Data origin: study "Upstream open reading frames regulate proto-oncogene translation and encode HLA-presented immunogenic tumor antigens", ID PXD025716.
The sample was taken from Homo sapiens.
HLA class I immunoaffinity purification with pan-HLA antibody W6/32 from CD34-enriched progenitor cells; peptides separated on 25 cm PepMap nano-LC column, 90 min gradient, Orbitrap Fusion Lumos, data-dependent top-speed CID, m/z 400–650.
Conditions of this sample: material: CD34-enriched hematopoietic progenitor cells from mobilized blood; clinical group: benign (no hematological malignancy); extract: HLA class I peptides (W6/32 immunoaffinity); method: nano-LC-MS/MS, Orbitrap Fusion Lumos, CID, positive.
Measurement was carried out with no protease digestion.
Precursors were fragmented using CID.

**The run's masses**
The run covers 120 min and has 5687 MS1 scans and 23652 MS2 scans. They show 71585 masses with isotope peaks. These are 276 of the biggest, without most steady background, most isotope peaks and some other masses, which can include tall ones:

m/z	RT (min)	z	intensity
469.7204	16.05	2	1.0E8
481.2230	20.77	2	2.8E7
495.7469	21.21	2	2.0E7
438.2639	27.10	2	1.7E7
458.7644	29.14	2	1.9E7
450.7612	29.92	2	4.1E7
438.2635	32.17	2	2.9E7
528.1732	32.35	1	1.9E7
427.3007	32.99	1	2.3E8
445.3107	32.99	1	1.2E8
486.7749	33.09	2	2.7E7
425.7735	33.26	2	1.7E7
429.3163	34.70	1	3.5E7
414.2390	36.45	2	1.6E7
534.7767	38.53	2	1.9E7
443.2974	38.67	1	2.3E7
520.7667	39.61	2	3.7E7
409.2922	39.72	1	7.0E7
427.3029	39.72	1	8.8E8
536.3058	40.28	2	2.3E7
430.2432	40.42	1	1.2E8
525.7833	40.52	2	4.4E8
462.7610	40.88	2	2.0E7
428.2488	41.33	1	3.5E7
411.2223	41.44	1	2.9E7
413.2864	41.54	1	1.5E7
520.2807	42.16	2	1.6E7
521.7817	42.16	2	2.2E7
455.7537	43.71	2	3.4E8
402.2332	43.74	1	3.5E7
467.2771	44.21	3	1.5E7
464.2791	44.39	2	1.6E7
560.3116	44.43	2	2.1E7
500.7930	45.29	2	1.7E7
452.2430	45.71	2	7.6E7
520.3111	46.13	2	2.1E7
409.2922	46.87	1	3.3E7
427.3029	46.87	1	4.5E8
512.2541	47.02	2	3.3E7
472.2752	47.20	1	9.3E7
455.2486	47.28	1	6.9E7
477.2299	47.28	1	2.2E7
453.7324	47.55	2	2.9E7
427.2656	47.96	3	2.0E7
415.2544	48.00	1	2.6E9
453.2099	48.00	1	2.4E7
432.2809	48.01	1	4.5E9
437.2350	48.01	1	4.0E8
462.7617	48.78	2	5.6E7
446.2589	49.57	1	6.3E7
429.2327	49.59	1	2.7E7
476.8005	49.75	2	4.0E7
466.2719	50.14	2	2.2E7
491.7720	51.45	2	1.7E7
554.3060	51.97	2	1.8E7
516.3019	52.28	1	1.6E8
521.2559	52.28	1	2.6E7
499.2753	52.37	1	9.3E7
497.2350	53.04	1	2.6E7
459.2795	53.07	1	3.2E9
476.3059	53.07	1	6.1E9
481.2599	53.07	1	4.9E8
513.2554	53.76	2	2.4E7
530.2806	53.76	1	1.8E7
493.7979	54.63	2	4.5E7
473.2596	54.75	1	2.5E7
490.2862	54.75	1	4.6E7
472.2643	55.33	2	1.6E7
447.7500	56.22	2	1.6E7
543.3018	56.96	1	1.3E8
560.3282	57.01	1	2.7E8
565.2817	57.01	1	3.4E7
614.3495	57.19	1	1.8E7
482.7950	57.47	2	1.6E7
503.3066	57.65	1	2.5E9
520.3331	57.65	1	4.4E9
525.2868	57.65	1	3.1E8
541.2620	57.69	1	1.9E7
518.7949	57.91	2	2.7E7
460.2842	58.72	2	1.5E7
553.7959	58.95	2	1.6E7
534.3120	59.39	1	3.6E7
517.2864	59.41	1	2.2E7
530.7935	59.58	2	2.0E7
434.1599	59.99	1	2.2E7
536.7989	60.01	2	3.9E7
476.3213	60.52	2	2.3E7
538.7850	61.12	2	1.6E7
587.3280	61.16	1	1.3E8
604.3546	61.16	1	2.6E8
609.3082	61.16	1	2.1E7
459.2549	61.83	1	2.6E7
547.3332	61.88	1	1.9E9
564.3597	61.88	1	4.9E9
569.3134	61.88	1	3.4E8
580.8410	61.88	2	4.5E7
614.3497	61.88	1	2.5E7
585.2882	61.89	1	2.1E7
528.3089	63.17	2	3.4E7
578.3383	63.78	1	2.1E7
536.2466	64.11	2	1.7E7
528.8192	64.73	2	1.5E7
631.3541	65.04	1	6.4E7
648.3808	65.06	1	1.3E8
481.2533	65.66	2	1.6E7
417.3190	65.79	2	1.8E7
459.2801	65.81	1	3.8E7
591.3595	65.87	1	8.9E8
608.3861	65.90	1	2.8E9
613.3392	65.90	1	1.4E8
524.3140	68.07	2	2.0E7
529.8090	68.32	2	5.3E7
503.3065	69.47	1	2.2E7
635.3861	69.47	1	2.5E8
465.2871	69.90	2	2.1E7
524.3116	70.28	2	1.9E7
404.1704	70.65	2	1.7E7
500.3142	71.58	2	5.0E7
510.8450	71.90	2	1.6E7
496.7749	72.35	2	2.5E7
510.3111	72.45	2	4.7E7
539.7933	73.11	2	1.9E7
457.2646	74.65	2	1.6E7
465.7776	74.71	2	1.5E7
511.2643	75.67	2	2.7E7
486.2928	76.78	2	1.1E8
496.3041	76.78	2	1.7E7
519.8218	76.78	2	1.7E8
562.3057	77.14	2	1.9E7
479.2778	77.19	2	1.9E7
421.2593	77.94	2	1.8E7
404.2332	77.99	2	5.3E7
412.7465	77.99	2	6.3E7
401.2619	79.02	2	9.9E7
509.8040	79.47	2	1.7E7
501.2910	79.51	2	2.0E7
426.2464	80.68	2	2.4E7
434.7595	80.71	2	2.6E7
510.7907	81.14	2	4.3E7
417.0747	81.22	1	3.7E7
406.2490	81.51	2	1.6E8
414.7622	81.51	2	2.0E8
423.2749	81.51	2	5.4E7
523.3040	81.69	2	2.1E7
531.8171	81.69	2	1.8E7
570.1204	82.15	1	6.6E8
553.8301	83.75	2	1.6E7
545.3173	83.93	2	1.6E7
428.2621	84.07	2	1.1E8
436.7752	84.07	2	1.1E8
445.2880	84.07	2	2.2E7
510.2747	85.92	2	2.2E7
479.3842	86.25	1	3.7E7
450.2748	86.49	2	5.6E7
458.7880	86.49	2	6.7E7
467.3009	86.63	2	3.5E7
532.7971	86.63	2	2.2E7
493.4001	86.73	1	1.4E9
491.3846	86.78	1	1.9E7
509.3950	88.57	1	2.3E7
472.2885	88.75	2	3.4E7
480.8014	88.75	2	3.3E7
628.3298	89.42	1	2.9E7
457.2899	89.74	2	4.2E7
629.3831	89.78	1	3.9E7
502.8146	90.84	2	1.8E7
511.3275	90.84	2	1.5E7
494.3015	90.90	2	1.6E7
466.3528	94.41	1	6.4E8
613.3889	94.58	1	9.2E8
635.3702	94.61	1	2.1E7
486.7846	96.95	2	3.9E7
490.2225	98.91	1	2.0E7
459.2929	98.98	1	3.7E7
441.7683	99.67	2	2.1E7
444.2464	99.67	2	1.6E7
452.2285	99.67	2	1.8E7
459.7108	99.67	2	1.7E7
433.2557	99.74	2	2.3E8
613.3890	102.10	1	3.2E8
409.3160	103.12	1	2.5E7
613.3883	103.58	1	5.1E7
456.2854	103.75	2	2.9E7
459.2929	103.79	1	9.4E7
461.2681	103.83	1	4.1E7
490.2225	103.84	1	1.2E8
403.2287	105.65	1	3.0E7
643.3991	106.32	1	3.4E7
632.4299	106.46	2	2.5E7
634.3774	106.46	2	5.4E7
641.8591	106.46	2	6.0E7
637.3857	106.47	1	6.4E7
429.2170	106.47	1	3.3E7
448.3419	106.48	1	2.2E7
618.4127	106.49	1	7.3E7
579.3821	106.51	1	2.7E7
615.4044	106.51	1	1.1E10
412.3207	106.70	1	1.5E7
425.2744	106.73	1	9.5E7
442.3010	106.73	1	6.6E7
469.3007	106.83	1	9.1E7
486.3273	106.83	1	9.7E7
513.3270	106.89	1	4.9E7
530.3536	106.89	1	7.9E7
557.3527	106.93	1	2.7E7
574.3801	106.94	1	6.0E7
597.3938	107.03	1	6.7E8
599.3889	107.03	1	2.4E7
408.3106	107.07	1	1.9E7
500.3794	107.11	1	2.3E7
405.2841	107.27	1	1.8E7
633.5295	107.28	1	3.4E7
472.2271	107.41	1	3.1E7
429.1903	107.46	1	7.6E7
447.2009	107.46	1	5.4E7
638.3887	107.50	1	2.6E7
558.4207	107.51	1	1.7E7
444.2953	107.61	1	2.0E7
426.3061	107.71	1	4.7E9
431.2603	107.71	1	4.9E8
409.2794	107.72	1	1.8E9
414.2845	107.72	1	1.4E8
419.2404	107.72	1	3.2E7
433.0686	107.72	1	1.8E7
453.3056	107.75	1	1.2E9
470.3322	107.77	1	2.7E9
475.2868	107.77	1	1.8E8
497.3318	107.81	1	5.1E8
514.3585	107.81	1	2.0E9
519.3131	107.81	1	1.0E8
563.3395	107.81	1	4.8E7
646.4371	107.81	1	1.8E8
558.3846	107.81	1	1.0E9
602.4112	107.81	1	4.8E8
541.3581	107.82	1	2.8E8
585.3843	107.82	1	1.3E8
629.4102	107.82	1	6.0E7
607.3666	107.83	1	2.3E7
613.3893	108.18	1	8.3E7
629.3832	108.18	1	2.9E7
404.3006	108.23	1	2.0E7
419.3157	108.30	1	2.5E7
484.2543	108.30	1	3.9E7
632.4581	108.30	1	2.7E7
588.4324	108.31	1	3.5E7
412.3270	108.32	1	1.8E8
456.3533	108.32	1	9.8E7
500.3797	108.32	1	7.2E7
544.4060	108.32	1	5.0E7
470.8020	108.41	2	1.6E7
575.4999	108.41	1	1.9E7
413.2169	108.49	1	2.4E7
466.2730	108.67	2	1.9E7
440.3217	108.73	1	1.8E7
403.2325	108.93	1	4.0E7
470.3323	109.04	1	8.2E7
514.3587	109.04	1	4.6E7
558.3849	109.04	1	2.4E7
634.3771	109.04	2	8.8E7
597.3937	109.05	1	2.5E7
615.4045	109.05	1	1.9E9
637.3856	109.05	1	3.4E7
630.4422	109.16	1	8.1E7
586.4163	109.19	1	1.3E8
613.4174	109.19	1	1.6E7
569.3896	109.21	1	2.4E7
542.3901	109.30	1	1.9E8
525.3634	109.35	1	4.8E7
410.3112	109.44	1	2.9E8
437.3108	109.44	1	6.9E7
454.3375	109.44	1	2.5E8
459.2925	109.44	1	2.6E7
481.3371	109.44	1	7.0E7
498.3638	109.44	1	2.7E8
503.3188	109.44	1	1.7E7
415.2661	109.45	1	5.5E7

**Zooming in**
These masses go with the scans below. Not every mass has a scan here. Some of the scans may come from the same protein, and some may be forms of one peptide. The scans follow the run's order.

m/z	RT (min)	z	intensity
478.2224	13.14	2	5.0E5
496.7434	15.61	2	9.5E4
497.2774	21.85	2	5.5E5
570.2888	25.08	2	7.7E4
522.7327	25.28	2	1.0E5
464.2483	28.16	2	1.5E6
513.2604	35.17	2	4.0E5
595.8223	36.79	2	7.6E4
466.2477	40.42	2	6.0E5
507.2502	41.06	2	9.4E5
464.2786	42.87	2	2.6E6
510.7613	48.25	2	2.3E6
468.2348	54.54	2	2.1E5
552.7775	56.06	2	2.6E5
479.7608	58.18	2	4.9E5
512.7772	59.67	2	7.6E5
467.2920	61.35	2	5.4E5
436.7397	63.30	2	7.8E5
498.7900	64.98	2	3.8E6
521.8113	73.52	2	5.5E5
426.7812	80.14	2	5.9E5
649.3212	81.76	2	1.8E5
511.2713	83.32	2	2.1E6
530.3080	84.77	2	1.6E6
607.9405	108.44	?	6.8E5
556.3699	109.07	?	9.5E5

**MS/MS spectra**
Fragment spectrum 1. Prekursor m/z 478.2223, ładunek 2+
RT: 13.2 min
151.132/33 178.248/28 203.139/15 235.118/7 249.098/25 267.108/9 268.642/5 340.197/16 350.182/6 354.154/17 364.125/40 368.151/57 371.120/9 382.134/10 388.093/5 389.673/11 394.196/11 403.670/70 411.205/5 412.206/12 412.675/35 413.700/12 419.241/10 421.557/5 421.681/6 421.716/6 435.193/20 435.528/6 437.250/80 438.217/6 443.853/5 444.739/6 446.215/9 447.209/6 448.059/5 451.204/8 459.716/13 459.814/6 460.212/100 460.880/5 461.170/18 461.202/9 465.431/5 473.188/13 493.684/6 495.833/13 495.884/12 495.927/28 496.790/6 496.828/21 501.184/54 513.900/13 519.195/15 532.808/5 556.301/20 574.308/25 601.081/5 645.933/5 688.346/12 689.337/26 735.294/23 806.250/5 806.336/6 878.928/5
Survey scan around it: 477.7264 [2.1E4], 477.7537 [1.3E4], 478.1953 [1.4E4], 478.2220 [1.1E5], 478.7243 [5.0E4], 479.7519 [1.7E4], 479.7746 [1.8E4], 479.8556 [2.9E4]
Peaks accounted for: 203.139 -> y2, 340.197 -> y3, 437.250 -> y4, 574.308 -> y5, 689.337 -> y6, 413.700 -> y7++, 267.108 -> b2, 382.134 -> b3, 519.195 -> b4, 412.675 -> b7++, 419.241 -> y4-H2O, 249.098 -> b2-H2O, 364.125 -> b3-H2O, 501.184 -> b4-H2O, 735.294 -> b6-H2O, 368.151 -> b6-H2O++, 806.336 -> b7-H2O, 403.670 -> b7-H2O++, 235.118 -> internal HP
Call: EHDHPHAL (0.99)

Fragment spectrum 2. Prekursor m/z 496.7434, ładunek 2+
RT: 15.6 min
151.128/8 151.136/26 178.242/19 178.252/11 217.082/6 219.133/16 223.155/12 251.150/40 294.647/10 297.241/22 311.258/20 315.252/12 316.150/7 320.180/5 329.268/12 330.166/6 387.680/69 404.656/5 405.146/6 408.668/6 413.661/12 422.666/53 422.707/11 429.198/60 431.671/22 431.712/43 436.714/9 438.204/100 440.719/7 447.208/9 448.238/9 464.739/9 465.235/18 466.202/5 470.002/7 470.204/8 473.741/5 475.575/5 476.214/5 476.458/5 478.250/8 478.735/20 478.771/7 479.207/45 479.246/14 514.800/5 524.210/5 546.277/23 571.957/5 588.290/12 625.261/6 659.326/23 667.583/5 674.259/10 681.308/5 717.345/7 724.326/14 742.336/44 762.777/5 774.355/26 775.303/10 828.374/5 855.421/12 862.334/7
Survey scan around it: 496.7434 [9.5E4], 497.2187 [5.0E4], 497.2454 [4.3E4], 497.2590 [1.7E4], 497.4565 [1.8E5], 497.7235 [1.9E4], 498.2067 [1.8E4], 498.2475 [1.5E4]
Peaks accounted for: 219.133 -> y2, 742.336 -> y7, 855.421 -> y8, 251.150 -> b2, 588.290 -> b5, 294.647 -> b5++, 659.326 -> b6, 330.166 -> b6++, 774.355 -> b7, 387.680 -> b7++, 438.204 -> b8++, 316.150 -> y3-H2O, 724.326 -> y7-H2O, 429.198 -> b8-H2O++, 223.155 -> a2, 217.082 -> internal DT
Call: HLAEHADTV (0.99)

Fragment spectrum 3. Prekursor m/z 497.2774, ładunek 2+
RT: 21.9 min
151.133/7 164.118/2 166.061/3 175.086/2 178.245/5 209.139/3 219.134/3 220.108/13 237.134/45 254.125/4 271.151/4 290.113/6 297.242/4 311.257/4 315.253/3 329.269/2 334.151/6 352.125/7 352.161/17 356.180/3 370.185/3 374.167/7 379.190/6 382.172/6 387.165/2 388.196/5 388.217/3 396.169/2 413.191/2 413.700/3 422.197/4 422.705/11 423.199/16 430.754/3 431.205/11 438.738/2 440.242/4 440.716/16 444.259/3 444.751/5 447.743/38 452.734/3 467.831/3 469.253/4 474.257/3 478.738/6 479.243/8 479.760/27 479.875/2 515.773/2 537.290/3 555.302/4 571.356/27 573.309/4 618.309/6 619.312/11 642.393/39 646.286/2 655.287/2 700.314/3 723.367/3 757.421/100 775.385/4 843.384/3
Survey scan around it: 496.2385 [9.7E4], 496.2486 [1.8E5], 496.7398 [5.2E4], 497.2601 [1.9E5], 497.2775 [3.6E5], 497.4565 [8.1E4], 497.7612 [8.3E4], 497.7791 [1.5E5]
Peaks accounted for: 219.134 -> y2, 571.356 -> y5, 642.393 -> y6, 757.421 -> y7, 447.743 -> y8++, 237.134 -> b2, 352.161 -> b3, 423.199 -> b4, 388.217 -> b7++, 438.738 -> y8-H2O++, 334.151 -> b3-H2O, 209.139 -> a2
Call: VHDAPVRSL (0.99)

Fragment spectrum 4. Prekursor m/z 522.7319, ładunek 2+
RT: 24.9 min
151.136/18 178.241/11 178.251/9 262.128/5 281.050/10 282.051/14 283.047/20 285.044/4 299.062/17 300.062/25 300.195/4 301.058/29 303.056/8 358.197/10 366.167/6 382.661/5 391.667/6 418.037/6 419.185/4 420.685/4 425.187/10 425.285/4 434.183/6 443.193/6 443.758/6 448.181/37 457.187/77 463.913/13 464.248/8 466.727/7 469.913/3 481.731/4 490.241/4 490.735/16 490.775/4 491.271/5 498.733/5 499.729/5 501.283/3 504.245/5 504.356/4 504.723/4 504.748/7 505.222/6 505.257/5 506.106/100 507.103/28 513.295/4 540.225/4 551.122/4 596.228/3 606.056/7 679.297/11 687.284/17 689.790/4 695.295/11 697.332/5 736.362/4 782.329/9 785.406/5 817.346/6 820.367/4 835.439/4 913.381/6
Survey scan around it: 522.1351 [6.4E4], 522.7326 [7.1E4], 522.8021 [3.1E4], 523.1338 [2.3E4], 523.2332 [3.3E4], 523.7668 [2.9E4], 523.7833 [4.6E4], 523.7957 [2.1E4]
Peaks accounted for: 820.367 -> y7, 596.228 -> b5, 695.295 -> b6, 782.329 -> b7, 391.667 -> b7++, 913.381 -> b8, 457.187 -> b8++, 382.661 -> b7-H2O++, 448.181 -> b8-H2O++, 490.735 -> prec-CH4SO++
Call: SHHSM(+15.99)VSML (0.75)

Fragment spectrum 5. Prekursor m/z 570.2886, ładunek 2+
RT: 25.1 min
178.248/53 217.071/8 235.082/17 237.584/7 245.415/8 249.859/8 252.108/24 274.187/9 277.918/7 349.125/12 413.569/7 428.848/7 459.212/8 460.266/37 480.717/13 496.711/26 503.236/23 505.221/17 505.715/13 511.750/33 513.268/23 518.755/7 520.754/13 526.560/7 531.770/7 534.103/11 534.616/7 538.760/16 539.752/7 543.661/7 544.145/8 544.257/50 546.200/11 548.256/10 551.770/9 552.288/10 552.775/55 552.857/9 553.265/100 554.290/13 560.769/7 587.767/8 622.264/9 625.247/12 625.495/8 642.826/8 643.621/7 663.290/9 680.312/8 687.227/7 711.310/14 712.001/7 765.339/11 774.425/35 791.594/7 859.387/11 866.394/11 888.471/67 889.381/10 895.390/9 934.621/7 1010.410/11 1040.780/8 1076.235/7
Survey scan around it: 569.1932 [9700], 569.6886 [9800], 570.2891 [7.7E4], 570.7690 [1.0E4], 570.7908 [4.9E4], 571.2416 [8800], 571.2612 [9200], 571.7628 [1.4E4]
Peaks accounted for: 274.187 -> y2, 460.266 -> y3, 774.425 -> y6, 888.471 -> y7, 513.268 -> y8++, 252.108 -> b2, 680.312 -> b6, 866.394 -> b7, 511.750 -> b8++, 235.082 -> b2-NH3, 349.125 -> b3-NH3, 663.290 -> b6-NH3, 503.236 -> b8-NH3++
Call: NHNSQVWRV (0.99)

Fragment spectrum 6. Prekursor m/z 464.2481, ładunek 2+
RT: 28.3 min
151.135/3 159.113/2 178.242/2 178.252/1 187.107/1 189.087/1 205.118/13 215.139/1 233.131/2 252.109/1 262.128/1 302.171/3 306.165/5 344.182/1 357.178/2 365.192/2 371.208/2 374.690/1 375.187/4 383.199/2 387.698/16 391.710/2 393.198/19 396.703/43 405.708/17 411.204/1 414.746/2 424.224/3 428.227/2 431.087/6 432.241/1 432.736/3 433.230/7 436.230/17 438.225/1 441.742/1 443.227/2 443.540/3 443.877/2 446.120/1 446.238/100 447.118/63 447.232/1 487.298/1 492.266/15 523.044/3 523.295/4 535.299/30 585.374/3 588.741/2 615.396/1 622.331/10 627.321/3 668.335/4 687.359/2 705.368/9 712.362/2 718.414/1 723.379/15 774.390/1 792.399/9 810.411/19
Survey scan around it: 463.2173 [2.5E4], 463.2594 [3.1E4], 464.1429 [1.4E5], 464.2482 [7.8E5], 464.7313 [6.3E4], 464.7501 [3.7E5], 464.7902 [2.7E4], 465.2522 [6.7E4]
Peaks accounted for: 205.118 -> y2, 306.165 -> y3, 393.198 -> y4, 492.266 -> y5, 252.109 -> b2, 436.230 -> b4, 535.299 -> b5, 622.331 -> b6, 723.379 -> b7, 810.411 -> b8, 405.708 -> b8++, 187.107 -> y2-H2O, 375.187 -> y4-H2O, 705.368 -> b7-H2O, 792.399 -> b8-H2O, 396.703 -> b8-H2O++, 189.087 -> internal ST
Call: NHAIVSTSV (0.99)

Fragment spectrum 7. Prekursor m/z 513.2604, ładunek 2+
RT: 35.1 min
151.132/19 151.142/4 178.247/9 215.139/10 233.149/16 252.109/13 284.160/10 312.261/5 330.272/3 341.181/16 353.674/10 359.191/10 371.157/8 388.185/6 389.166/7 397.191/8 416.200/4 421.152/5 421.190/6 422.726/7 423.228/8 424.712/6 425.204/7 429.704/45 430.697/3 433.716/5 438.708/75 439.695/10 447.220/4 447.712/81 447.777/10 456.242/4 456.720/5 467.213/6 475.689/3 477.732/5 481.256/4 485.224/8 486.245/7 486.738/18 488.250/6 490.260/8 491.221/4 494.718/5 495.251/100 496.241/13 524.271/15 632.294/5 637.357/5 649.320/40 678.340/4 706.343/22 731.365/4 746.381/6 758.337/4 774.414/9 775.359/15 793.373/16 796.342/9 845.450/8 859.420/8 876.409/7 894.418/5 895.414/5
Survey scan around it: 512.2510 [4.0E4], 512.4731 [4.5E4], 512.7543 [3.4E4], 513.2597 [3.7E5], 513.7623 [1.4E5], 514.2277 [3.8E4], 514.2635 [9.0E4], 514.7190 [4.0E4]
Peaks accounted for: 233.149 -> y2, 524.271 -> y5, 637.357 -> y6, 774.414 -> y7, 456.242 -> y8++, 252.109 -> b2, 389.166 -> b3, 649.320 -> b5, 706.343 -> b6, 353.674 -> b6++, 793.373 -> b7, 397.191 -> b7++, 894.418 -> b8, 447.712 -> b8++, 215.139 -> y2-H2O, 359.191 -> y4-H2O, 371.157 -> b3-H2O, 485.224 -> b4-NH3, 632.294 -> b5-NH3, 775.359 -> b7-H2O, 388.185 -> b7-H2O++, 876.409 -> b8-H2O, 438.708 -> b8-H2O++, 895.414 -> b8 isotope
Call: NHHLFGSTL (0.99)

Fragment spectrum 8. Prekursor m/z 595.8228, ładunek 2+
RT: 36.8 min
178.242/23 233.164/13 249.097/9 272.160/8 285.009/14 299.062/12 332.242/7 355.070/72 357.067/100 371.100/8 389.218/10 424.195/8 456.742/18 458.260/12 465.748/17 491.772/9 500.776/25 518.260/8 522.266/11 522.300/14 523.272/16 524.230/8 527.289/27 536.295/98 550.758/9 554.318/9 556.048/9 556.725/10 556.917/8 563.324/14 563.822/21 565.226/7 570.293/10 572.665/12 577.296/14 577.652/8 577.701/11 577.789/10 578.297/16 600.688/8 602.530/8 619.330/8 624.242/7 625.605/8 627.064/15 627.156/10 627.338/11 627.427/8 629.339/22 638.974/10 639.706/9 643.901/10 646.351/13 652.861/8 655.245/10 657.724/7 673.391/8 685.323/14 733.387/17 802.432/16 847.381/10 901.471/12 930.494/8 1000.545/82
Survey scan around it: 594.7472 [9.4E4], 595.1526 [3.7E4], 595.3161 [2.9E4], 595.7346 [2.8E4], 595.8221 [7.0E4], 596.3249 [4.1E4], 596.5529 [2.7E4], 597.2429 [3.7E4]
Peaks accounted for: 458.260 -> y5, 673.391 -> y7, 802.432 -> y8, 930.494 -> y9, 465.748 -> y9++, 389.218 -> b3, 518.260 -> b4, 646.351 -> b5, 733.387 -> b6, 901.471 -> b8, 1000.545 -> b9, 500.776 -> b9++, 536.295 -> b10++, 272.160 -> y3-H2O, 456.742 -> y9-H2O++, 491.772 -> b9-H2O++, 233.164 -> a2
Call: FLQEKSPAVAT (0.99)

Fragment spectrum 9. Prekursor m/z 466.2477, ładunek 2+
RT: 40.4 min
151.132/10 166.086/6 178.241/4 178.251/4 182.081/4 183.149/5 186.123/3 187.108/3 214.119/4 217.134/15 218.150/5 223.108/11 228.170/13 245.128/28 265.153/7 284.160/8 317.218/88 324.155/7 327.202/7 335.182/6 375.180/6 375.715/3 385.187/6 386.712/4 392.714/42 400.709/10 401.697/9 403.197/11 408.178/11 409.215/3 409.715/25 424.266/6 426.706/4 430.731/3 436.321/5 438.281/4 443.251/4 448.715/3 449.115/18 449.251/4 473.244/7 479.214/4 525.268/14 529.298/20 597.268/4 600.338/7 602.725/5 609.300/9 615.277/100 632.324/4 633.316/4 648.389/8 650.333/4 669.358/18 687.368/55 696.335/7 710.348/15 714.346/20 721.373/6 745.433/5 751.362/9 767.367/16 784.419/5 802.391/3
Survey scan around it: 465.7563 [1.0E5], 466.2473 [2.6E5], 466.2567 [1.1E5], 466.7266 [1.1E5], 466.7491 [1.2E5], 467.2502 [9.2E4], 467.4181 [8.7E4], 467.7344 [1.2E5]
Peaks accounted for: 218.150 -> y2, 317.218 -> y3, 529.298 -> y5, 265.153 -> y5++, 600.338 -> y6, 687.368 -> y7, 784.419 -> y8, 392.714 -> y8++, 245.128 -> b2, 403.197 -> b4, 615.277 -> b6, 714.346 -> b7, 669.358 -> y7-H2O, 335.182 -> y7-H2O++, 385.187 -> b4-H2O, 597.268 -> b6-H2O, 696.335 -> b7-H2O, 217.134 -> a2, 228.170 -> internal VK
Call: FPSAPDVKA (0.99)

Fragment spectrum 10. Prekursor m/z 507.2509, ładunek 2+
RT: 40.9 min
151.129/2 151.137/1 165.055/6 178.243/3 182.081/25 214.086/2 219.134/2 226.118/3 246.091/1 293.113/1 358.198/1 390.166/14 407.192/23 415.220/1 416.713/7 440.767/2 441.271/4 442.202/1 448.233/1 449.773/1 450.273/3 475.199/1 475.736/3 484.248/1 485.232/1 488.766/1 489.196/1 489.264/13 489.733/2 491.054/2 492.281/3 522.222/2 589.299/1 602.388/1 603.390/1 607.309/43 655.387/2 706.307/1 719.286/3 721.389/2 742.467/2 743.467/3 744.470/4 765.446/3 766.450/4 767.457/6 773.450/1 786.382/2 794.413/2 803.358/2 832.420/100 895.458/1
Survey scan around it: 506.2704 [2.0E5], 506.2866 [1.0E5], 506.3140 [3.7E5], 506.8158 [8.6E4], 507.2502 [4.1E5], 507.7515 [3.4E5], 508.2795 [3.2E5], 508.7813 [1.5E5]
Peaks accounted for: 182.081 -> y1, 407.192 -> y3, 522.222 -> y4, 706.307 -> y6, 803.358 -> y7, 492.281 -> b5, 607.309 -> b6, 832.420 -> b8, 293.113 -> y2-NH3, 390.166 -> y3-NH3, 589.299 -> b6-H2O, 226.118 -> internal PQ
Call: LPPPSDPQY (0.99)

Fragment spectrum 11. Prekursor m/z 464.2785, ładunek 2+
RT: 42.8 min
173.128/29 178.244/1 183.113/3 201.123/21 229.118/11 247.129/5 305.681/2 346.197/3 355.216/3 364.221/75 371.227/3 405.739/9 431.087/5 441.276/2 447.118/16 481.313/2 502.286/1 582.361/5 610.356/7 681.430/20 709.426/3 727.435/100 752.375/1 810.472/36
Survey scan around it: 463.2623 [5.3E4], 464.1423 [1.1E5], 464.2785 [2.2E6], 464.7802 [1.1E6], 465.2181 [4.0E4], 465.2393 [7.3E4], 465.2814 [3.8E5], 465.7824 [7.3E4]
Peaks accounted for: 247.129 -> y2, 346.197 -> y3, 502.286 -> y5, 727.435 -> y7, 364.221 -> y7++, 201.123 -> b2, 582.361 -> b6, 681.430 -> b7, 810.472 -> b8, 405.739 -> b8++, 229.118 -> y2-H2O, 709.426 -> y7-H2O, 355.216 -> y7-H2O++, 183.113 -> b2-H2O, 173.128 -> a2, 481.313 -> internal PKGVV, 610.356 -> internal PKGVVE
Call: SLPKGVVEV (0.99)

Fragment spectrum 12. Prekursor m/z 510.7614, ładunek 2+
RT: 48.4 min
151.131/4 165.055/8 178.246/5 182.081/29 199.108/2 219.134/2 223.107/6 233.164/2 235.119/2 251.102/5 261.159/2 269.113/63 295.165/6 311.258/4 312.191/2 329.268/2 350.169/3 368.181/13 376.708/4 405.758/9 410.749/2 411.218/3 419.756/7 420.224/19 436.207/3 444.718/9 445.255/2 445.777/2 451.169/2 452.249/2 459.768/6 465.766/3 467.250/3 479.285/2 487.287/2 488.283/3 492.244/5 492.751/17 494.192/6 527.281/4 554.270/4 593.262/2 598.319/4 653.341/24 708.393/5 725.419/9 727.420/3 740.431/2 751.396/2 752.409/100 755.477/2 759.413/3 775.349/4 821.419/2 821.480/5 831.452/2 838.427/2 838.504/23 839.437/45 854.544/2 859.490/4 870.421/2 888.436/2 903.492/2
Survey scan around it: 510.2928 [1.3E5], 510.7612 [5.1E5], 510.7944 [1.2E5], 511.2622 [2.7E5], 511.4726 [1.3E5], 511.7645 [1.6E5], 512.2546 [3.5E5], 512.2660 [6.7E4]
Peaks accounted for: 182.081 -> y1, 269.113 -> y2, 368.181 -> y3, 467.250 -> y4, 235.119 -> b2, 554.270 -> b5, 653.341 -> b6, 752.409 -> b7, 376.708 -> b7++, 839.437 -> b8, 420.224 -> b8++, 251.102 -> y2-H2O, 350.169 -> y3-H2O, 411.218 -> b8-H2O++
Call: HPTAFVVSY (0.99)
Another precursor seems to contribute: TPIKDGILY, charge 2, m/z 510.29; its peaks: 199.108 -> b2, 295.165 -> y2, 312.191 -> b3, 708.393 -> y6, 725.419 -> b7, 821.480 -> y7, 838.504 -> b8

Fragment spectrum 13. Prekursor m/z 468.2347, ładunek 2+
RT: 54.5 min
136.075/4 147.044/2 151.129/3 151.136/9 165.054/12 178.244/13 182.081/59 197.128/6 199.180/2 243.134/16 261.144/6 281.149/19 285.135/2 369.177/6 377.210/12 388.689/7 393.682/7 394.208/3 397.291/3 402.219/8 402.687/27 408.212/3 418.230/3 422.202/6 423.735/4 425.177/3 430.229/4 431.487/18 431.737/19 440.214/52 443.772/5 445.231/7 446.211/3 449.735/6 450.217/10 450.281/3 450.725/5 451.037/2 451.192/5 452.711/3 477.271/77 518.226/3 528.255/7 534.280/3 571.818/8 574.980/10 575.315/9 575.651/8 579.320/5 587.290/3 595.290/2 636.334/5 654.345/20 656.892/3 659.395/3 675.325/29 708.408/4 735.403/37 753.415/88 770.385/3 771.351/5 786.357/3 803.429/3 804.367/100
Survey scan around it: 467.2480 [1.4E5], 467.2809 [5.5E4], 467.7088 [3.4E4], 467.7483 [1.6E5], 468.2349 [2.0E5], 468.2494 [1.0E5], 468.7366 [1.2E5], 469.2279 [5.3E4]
Peaks accounted for: 261.144 -> y2, 408.212 -> y3, 285.135 -> b2, 528.255 -> b5, 675.325 -> b6, 804.367 -> b7, 402.687 -> b7++, 243.134 -> y2-H2O, 770.385 -> y7-H2O, 786.357 -> b7-H2O, 393.682 -> b7-H2O++
Call: FHATAFEL (0.95)

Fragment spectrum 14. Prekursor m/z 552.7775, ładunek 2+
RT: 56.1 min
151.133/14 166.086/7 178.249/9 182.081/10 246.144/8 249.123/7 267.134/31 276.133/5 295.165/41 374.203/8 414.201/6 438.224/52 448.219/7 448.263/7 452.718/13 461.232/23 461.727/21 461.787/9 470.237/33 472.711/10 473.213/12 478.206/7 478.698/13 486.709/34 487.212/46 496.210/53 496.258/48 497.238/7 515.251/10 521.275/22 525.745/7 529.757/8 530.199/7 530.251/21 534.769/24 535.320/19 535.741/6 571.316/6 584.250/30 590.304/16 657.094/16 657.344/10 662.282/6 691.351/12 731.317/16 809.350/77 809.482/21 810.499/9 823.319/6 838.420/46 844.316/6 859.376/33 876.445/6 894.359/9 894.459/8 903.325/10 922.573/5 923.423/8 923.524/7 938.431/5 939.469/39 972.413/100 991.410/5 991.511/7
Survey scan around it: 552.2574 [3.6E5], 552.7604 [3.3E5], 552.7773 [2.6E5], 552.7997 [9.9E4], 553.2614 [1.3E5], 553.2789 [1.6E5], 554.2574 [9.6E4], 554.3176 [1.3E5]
Peaks accounted for: 166.086 -> y1, 267.134 -> y2, 414.201 -> y3, 515.251 -> y4, 590.304 -> b5, 691.351 -> b6, 838.420 -> b7, 939.469 -> b8, 470.237 -> b8++, 249.123 -> y2-H2O, 497.238 -> y4-H2O, 438.224 -> y7-H2O++, 461.232 -> b8-H2O++, 461.727 -> b8-NH3++
Call: NPHLQTFTF (0.99)

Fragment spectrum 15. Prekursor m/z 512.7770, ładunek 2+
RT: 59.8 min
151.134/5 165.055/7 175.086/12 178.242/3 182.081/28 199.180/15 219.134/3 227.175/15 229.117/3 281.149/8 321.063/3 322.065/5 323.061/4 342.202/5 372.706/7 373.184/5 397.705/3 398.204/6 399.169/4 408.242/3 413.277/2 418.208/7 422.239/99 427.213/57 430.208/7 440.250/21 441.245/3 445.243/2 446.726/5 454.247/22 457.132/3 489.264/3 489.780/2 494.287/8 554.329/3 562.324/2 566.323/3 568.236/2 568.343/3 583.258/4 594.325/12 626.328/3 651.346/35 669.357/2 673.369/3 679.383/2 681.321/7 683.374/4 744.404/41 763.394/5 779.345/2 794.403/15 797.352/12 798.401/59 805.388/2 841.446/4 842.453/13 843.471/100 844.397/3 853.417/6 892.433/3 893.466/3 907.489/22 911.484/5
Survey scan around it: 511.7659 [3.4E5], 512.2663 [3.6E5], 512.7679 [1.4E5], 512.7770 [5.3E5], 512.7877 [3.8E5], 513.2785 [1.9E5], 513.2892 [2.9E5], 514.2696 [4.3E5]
Peaks accounted for: 182.081 -> y1, 281.149 -> y2, 562.324 -> y5, 673.369 -> b6, 744.404 -> b7, 372.706 -> b7++, 843.471 -> b8, 422.239 -> b8++
Call: HPDLPLAVY (0.98)
Another precursor seems to contribute: ILDDSHLLV, charge 2, m/z 512.79; its peaks: 227.175 -> b2, 342.202 -> b3, 568.343 -> y5, 681.321 -> b6, 683.374 -> y6, 794.403 -> b7, 798.401 -> y7, 907.489 -> b8, 911.484 -> y8

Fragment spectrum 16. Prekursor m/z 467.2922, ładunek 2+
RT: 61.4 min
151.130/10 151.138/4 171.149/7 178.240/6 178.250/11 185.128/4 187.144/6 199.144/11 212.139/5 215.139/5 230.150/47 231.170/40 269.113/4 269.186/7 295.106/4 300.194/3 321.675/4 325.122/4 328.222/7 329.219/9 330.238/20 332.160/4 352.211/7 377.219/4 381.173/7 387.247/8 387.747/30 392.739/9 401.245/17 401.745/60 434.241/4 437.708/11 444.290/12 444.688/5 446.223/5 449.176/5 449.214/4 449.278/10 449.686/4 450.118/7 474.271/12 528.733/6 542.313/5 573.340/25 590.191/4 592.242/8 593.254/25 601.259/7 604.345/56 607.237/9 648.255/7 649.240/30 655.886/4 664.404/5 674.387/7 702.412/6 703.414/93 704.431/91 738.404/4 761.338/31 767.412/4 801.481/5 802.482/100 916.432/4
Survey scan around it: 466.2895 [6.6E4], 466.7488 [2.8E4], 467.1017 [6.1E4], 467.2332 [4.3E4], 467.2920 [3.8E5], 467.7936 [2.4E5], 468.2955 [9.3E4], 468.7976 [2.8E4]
Peaks accounted for: 231.170 -> y2, 330.238 -> y3, 704.431 -> y7, 230.150 -> b2, 377.219 -> b3, 434.241 -> b4, 604.345 -> b6, 703.414 -> b7, 352.211 -> b7++, 802.482 -> b8, 401.745 -> b8++, 212.139 -> b2-H2O, 392.739 -> b8-H2O++, 171.149 -> internal VV-CO, 199.144 -> internal VV
Call: TKFGGIVVL (0.99)

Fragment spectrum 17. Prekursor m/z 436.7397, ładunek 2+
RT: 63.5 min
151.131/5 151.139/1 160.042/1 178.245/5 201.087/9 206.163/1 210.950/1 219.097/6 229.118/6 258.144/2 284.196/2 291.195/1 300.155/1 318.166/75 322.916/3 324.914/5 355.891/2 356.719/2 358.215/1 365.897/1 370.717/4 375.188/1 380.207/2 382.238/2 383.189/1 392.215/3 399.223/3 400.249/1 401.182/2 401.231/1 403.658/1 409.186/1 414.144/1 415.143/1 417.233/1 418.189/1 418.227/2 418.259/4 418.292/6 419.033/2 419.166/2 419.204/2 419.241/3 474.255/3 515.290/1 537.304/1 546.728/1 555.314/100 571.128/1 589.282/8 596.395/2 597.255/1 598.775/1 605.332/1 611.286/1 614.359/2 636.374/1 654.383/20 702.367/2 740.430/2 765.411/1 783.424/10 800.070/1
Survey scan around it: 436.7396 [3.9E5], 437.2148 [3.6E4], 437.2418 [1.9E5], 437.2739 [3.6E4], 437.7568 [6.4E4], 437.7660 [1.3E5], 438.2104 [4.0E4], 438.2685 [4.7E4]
Peaks accounted for: 219.097 -> y2, 318.166 -> y3, 417.233 -> y4, 474.255 -> y5, 589.282 -> y6, 702.367 -> y7, 284.196 -> b3, 399.223 -> b4, 555.314 -> b6, 654.383 -> b7, 783.424 -> b8, 201.087 -> y2-H2O, 300.155 -> y3-H2O, 537.304 -> b6-H2O, 636.374 -> b7-H2O, 765.411 -> b8-H2O, 229.118 -> internal ID
Call: GLIDGVVEA (0.99)

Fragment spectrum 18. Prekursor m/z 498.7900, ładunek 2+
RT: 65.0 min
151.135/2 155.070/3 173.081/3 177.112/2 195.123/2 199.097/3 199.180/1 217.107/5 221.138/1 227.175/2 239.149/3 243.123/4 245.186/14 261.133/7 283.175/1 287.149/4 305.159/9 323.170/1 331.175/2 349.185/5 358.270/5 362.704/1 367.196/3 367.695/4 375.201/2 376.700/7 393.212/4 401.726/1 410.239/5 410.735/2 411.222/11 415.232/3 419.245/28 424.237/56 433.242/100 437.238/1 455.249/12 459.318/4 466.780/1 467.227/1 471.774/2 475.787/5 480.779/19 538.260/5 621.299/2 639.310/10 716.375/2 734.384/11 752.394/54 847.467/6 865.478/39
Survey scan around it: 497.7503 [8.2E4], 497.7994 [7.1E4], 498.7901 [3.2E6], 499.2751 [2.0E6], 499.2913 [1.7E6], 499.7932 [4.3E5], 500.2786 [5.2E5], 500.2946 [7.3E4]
Peaks accounted for: 245.186 -> y2, 358.270 -> y3, 459.318 -> y4, 467.227 -> b4, 538.260 -> b5, 639.310 -> b6, 752.394 -> b7, 376.700 -> b7++, 865.478 -> b8, 433.242 -> b8++, 227.175 -> y2-H2O, 621.299 -> b6-H2O, 734.384 -> b7-H2O, 367.695 -> b7-H2O++, 847.467 -> b8-H2O, 424.237 -> b8-H2O++
Call: EHSIATLLL (0.99)

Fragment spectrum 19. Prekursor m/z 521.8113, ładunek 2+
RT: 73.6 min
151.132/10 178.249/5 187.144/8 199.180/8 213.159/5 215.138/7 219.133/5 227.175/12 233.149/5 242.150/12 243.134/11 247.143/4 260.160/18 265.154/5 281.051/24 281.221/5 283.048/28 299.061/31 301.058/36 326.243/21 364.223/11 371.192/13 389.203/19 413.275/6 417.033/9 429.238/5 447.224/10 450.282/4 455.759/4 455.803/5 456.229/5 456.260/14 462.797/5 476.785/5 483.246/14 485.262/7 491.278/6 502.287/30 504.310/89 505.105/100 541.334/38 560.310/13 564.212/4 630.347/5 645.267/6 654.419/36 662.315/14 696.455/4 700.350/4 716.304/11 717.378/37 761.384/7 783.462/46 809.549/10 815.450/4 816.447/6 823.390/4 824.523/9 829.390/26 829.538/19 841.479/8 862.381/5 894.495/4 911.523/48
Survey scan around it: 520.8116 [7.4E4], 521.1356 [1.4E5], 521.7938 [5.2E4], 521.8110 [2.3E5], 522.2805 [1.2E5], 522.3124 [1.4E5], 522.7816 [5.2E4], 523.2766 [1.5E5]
Peaks accounted for: 260.160 -> y2, 389.203 -> y3, 502.287 -> y4, 630.347 -> y5, 717.378 -> y6, 816.447 -> y7, 227.175 -> b2, 326.243 -> b3, 413.275 -> b4, 541.334 -> b5, 654.419 -> b6, 783.462 -> b7, 911.523 -> b8, 242.150 -> y2-H2O, 243.134 -> y2-NH3, 371.192 -> y3-H2O, 485.262 -> y4-NH3, 700.350 -> y6-NH3, 894.495 -> b8-NH3, 199.180 -> a2
Call: ILVSQLEQL (0.99)

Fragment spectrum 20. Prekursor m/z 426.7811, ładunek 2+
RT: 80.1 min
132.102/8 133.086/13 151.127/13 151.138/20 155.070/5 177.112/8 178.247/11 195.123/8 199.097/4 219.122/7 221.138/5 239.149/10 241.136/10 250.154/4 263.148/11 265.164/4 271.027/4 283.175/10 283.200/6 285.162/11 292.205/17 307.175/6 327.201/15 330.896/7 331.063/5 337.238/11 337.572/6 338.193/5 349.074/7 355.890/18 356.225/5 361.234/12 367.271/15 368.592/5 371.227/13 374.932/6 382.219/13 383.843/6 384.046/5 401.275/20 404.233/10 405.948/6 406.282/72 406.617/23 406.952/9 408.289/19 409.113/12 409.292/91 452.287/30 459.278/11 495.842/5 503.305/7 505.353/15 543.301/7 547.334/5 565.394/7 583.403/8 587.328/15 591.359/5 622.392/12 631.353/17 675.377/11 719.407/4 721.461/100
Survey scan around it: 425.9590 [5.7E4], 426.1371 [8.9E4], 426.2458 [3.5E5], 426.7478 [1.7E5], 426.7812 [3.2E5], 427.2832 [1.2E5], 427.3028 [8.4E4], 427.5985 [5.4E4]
Peaks accounted for: 132.102 -> y1, 401.275 -> y4, 452.287 -> b4, 622.392 -> b6, 721.461 -> b7
Call: PLQLLGVL (0.35); alternatively LPAGIVAVL (0.10); alternatively PLLGAGLVL (0.10)
More than one sequence is compatible with the scan.

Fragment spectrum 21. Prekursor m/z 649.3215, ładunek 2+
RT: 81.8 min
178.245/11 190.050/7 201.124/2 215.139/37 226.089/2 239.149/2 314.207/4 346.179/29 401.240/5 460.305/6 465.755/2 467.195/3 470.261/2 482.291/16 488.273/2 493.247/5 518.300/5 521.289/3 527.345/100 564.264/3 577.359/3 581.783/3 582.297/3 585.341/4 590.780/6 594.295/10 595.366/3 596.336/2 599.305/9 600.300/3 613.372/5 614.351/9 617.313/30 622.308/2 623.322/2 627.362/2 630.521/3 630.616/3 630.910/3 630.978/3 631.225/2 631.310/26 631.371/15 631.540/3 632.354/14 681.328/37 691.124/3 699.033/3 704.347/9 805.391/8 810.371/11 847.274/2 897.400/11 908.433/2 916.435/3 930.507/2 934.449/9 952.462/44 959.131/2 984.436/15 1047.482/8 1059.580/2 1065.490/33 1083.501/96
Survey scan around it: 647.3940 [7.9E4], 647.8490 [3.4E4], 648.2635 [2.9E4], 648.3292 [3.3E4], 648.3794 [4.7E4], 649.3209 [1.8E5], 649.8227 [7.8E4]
Peaks accounted for: 215.139 -> y2, 346.179 -> y3, 493.247 -> y4, 594.295 -> y5, 681.328 -> y6, 810.371 -> y7, 897.400 -> y8, 984.436 -> y9, 201.124 -> b2, 314.207 -> b3, 401.240 -> b4, 488.273 -> b5, 617.313 -> b6, 704.347 -> b7, 805.391 -> b8, 952.462 -> b9, 1083.501 -> b10, 470.261 -> b5-H2O, 599.305 -> b6-H2O, 934.449 -> b9-H2O, 1065.490 -> b10-H2O, 467.195 -> internal STFM
Call: SLLSSESTFMPV (0.99)

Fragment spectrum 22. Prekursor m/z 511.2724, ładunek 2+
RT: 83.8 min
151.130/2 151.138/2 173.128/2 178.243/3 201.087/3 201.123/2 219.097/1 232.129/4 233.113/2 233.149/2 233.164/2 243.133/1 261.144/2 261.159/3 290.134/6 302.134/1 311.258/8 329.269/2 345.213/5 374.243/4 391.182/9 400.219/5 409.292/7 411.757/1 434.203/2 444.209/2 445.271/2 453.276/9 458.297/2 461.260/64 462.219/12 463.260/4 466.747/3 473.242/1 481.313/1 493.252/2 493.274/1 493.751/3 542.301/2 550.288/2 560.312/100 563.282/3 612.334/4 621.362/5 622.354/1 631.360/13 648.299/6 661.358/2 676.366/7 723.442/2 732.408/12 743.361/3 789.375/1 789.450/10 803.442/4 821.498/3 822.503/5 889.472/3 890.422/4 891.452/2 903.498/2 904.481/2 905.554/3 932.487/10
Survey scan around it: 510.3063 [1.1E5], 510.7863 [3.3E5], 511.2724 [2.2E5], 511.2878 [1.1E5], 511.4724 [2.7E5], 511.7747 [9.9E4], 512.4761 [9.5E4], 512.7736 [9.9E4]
Peaks accounted for: 219.097 -> y2, 290.134 -> y3, 391.182 -> y4, 462.219 -> y5, 648.299 -> y6, 261.159 -> b2, 374.243 -> b3, 631.360 -> b5, 732.408 -> b6, 803.442 -> b7, 932.487 -> b8, 201.087 -> y2-H2O, 444.209 -> y5-H2O, 233.164 -> a2, 302.134 -> internal TAE
Call: FLLWATAEA (0.99)

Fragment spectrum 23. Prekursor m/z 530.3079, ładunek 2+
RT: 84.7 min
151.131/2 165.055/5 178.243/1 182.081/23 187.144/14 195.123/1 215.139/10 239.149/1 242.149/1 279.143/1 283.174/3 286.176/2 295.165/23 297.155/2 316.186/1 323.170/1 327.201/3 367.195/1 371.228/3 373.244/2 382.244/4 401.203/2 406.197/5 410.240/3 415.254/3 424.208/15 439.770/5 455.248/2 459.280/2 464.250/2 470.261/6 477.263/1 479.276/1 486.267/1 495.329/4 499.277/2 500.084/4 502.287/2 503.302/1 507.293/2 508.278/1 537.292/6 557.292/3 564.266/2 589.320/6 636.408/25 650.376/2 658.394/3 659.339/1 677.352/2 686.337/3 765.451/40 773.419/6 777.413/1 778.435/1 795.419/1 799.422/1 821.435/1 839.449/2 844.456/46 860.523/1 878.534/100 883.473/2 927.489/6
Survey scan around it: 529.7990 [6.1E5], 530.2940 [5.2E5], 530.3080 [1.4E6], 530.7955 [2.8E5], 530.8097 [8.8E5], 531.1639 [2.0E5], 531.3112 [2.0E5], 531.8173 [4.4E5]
Peaks accounted for: 182.081 -> y1, 295.165 -> y2, 424.208 -> y3, 537.292 -> y4, 650.376 -> y5, 778.435 -> y6, 410.240 -> b4, 636.408 -> b6, 765.451 -> b7, 878.534 -> b8, 406.197 -> y3-H2O, 860.523 -> b8-H2O, 382.244 -> a4, 242.149 -> internal QL, 297.155 -> internal PAQ
Call: LPAQLLELY (0.99)

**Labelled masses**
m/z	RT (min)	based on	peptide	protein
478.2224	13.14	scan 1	EHDHPHAL	RIOK1
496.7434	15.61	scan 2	HLAEHADTV	TUBGCP2
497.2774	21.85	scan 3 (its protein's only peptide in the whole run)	VHDAPVRSL	IL1B (rests on one peptide)
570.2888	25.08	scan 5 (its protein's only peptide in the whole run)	NHNSQVWRV	SEH1L (rests on one peptide)
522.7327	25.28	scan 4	SHHSM(+15.99)VSML (uncertain)	UBAP2L, if the peptide is right
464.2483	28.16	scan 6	NHAIVSTSV	PSMC1
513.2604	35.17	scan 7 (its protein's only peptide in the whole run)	NHHLFGSTL	TBC1D23 (rests on one peptide)
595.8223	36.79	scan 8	FLQEKSPAVAT	UBAP2L
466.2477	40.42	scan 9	FPSAPDVKA	STRAP
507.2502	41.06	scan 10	LPPPSDPQY	ECD
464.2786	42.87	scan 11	SLPKGVVEV	SERPINH1
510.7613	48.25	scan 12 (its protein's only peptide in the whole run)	HPTAFVVSY	TAP1 (rests on one peptide)
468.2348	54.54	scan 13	FHATAFEL	SERPINH1
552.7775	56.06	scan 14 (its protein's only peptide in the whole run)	NPHLQTFTF	ESYT1 (rests on one peptide)
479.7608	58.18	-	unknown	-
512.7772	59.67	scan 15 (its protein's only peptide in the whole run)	HPDLPLAVY	ALAD (rests on one peptide)
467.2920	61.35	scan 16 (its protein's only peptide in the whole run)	TKFGGIVVL	NPC1 (rests on one peptide)
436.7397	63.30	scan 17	GLIDGVVEA	HNRNPL
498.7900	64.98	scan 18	EHSIATLLL	NUDCD1
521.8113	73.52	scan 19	ILVSQLEQL	TUBGCP2
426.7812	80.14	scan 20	PLQLLGVL (only a guess)	-
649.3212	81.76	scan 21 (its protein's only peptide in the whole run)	SLLSSESTFMPV	CEP97 (rests on one peptide)
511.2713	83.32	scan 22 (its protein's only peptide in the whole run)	FLLWATAEA	GP9 (rests on one peptide)
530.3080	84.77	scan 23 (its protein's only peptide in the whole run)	LPAQLLELY	RFTN1 (rests on one peptide)
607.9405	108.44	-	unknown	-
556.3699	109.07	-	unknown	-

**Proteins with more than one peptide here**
- Scans 2 and 19: 2 peptides of Gamma-tubulin complex component 2 (TUBGCP2, Q9BSJ2). These scans cover residues 305-313 and 804-812 of its 902 residues.
- Scans 11 and 13: 2 peptides of Serpin H1 (SERPINH1, P50454). These scans cover residues 305-313 and 352-359 of its 418 residues.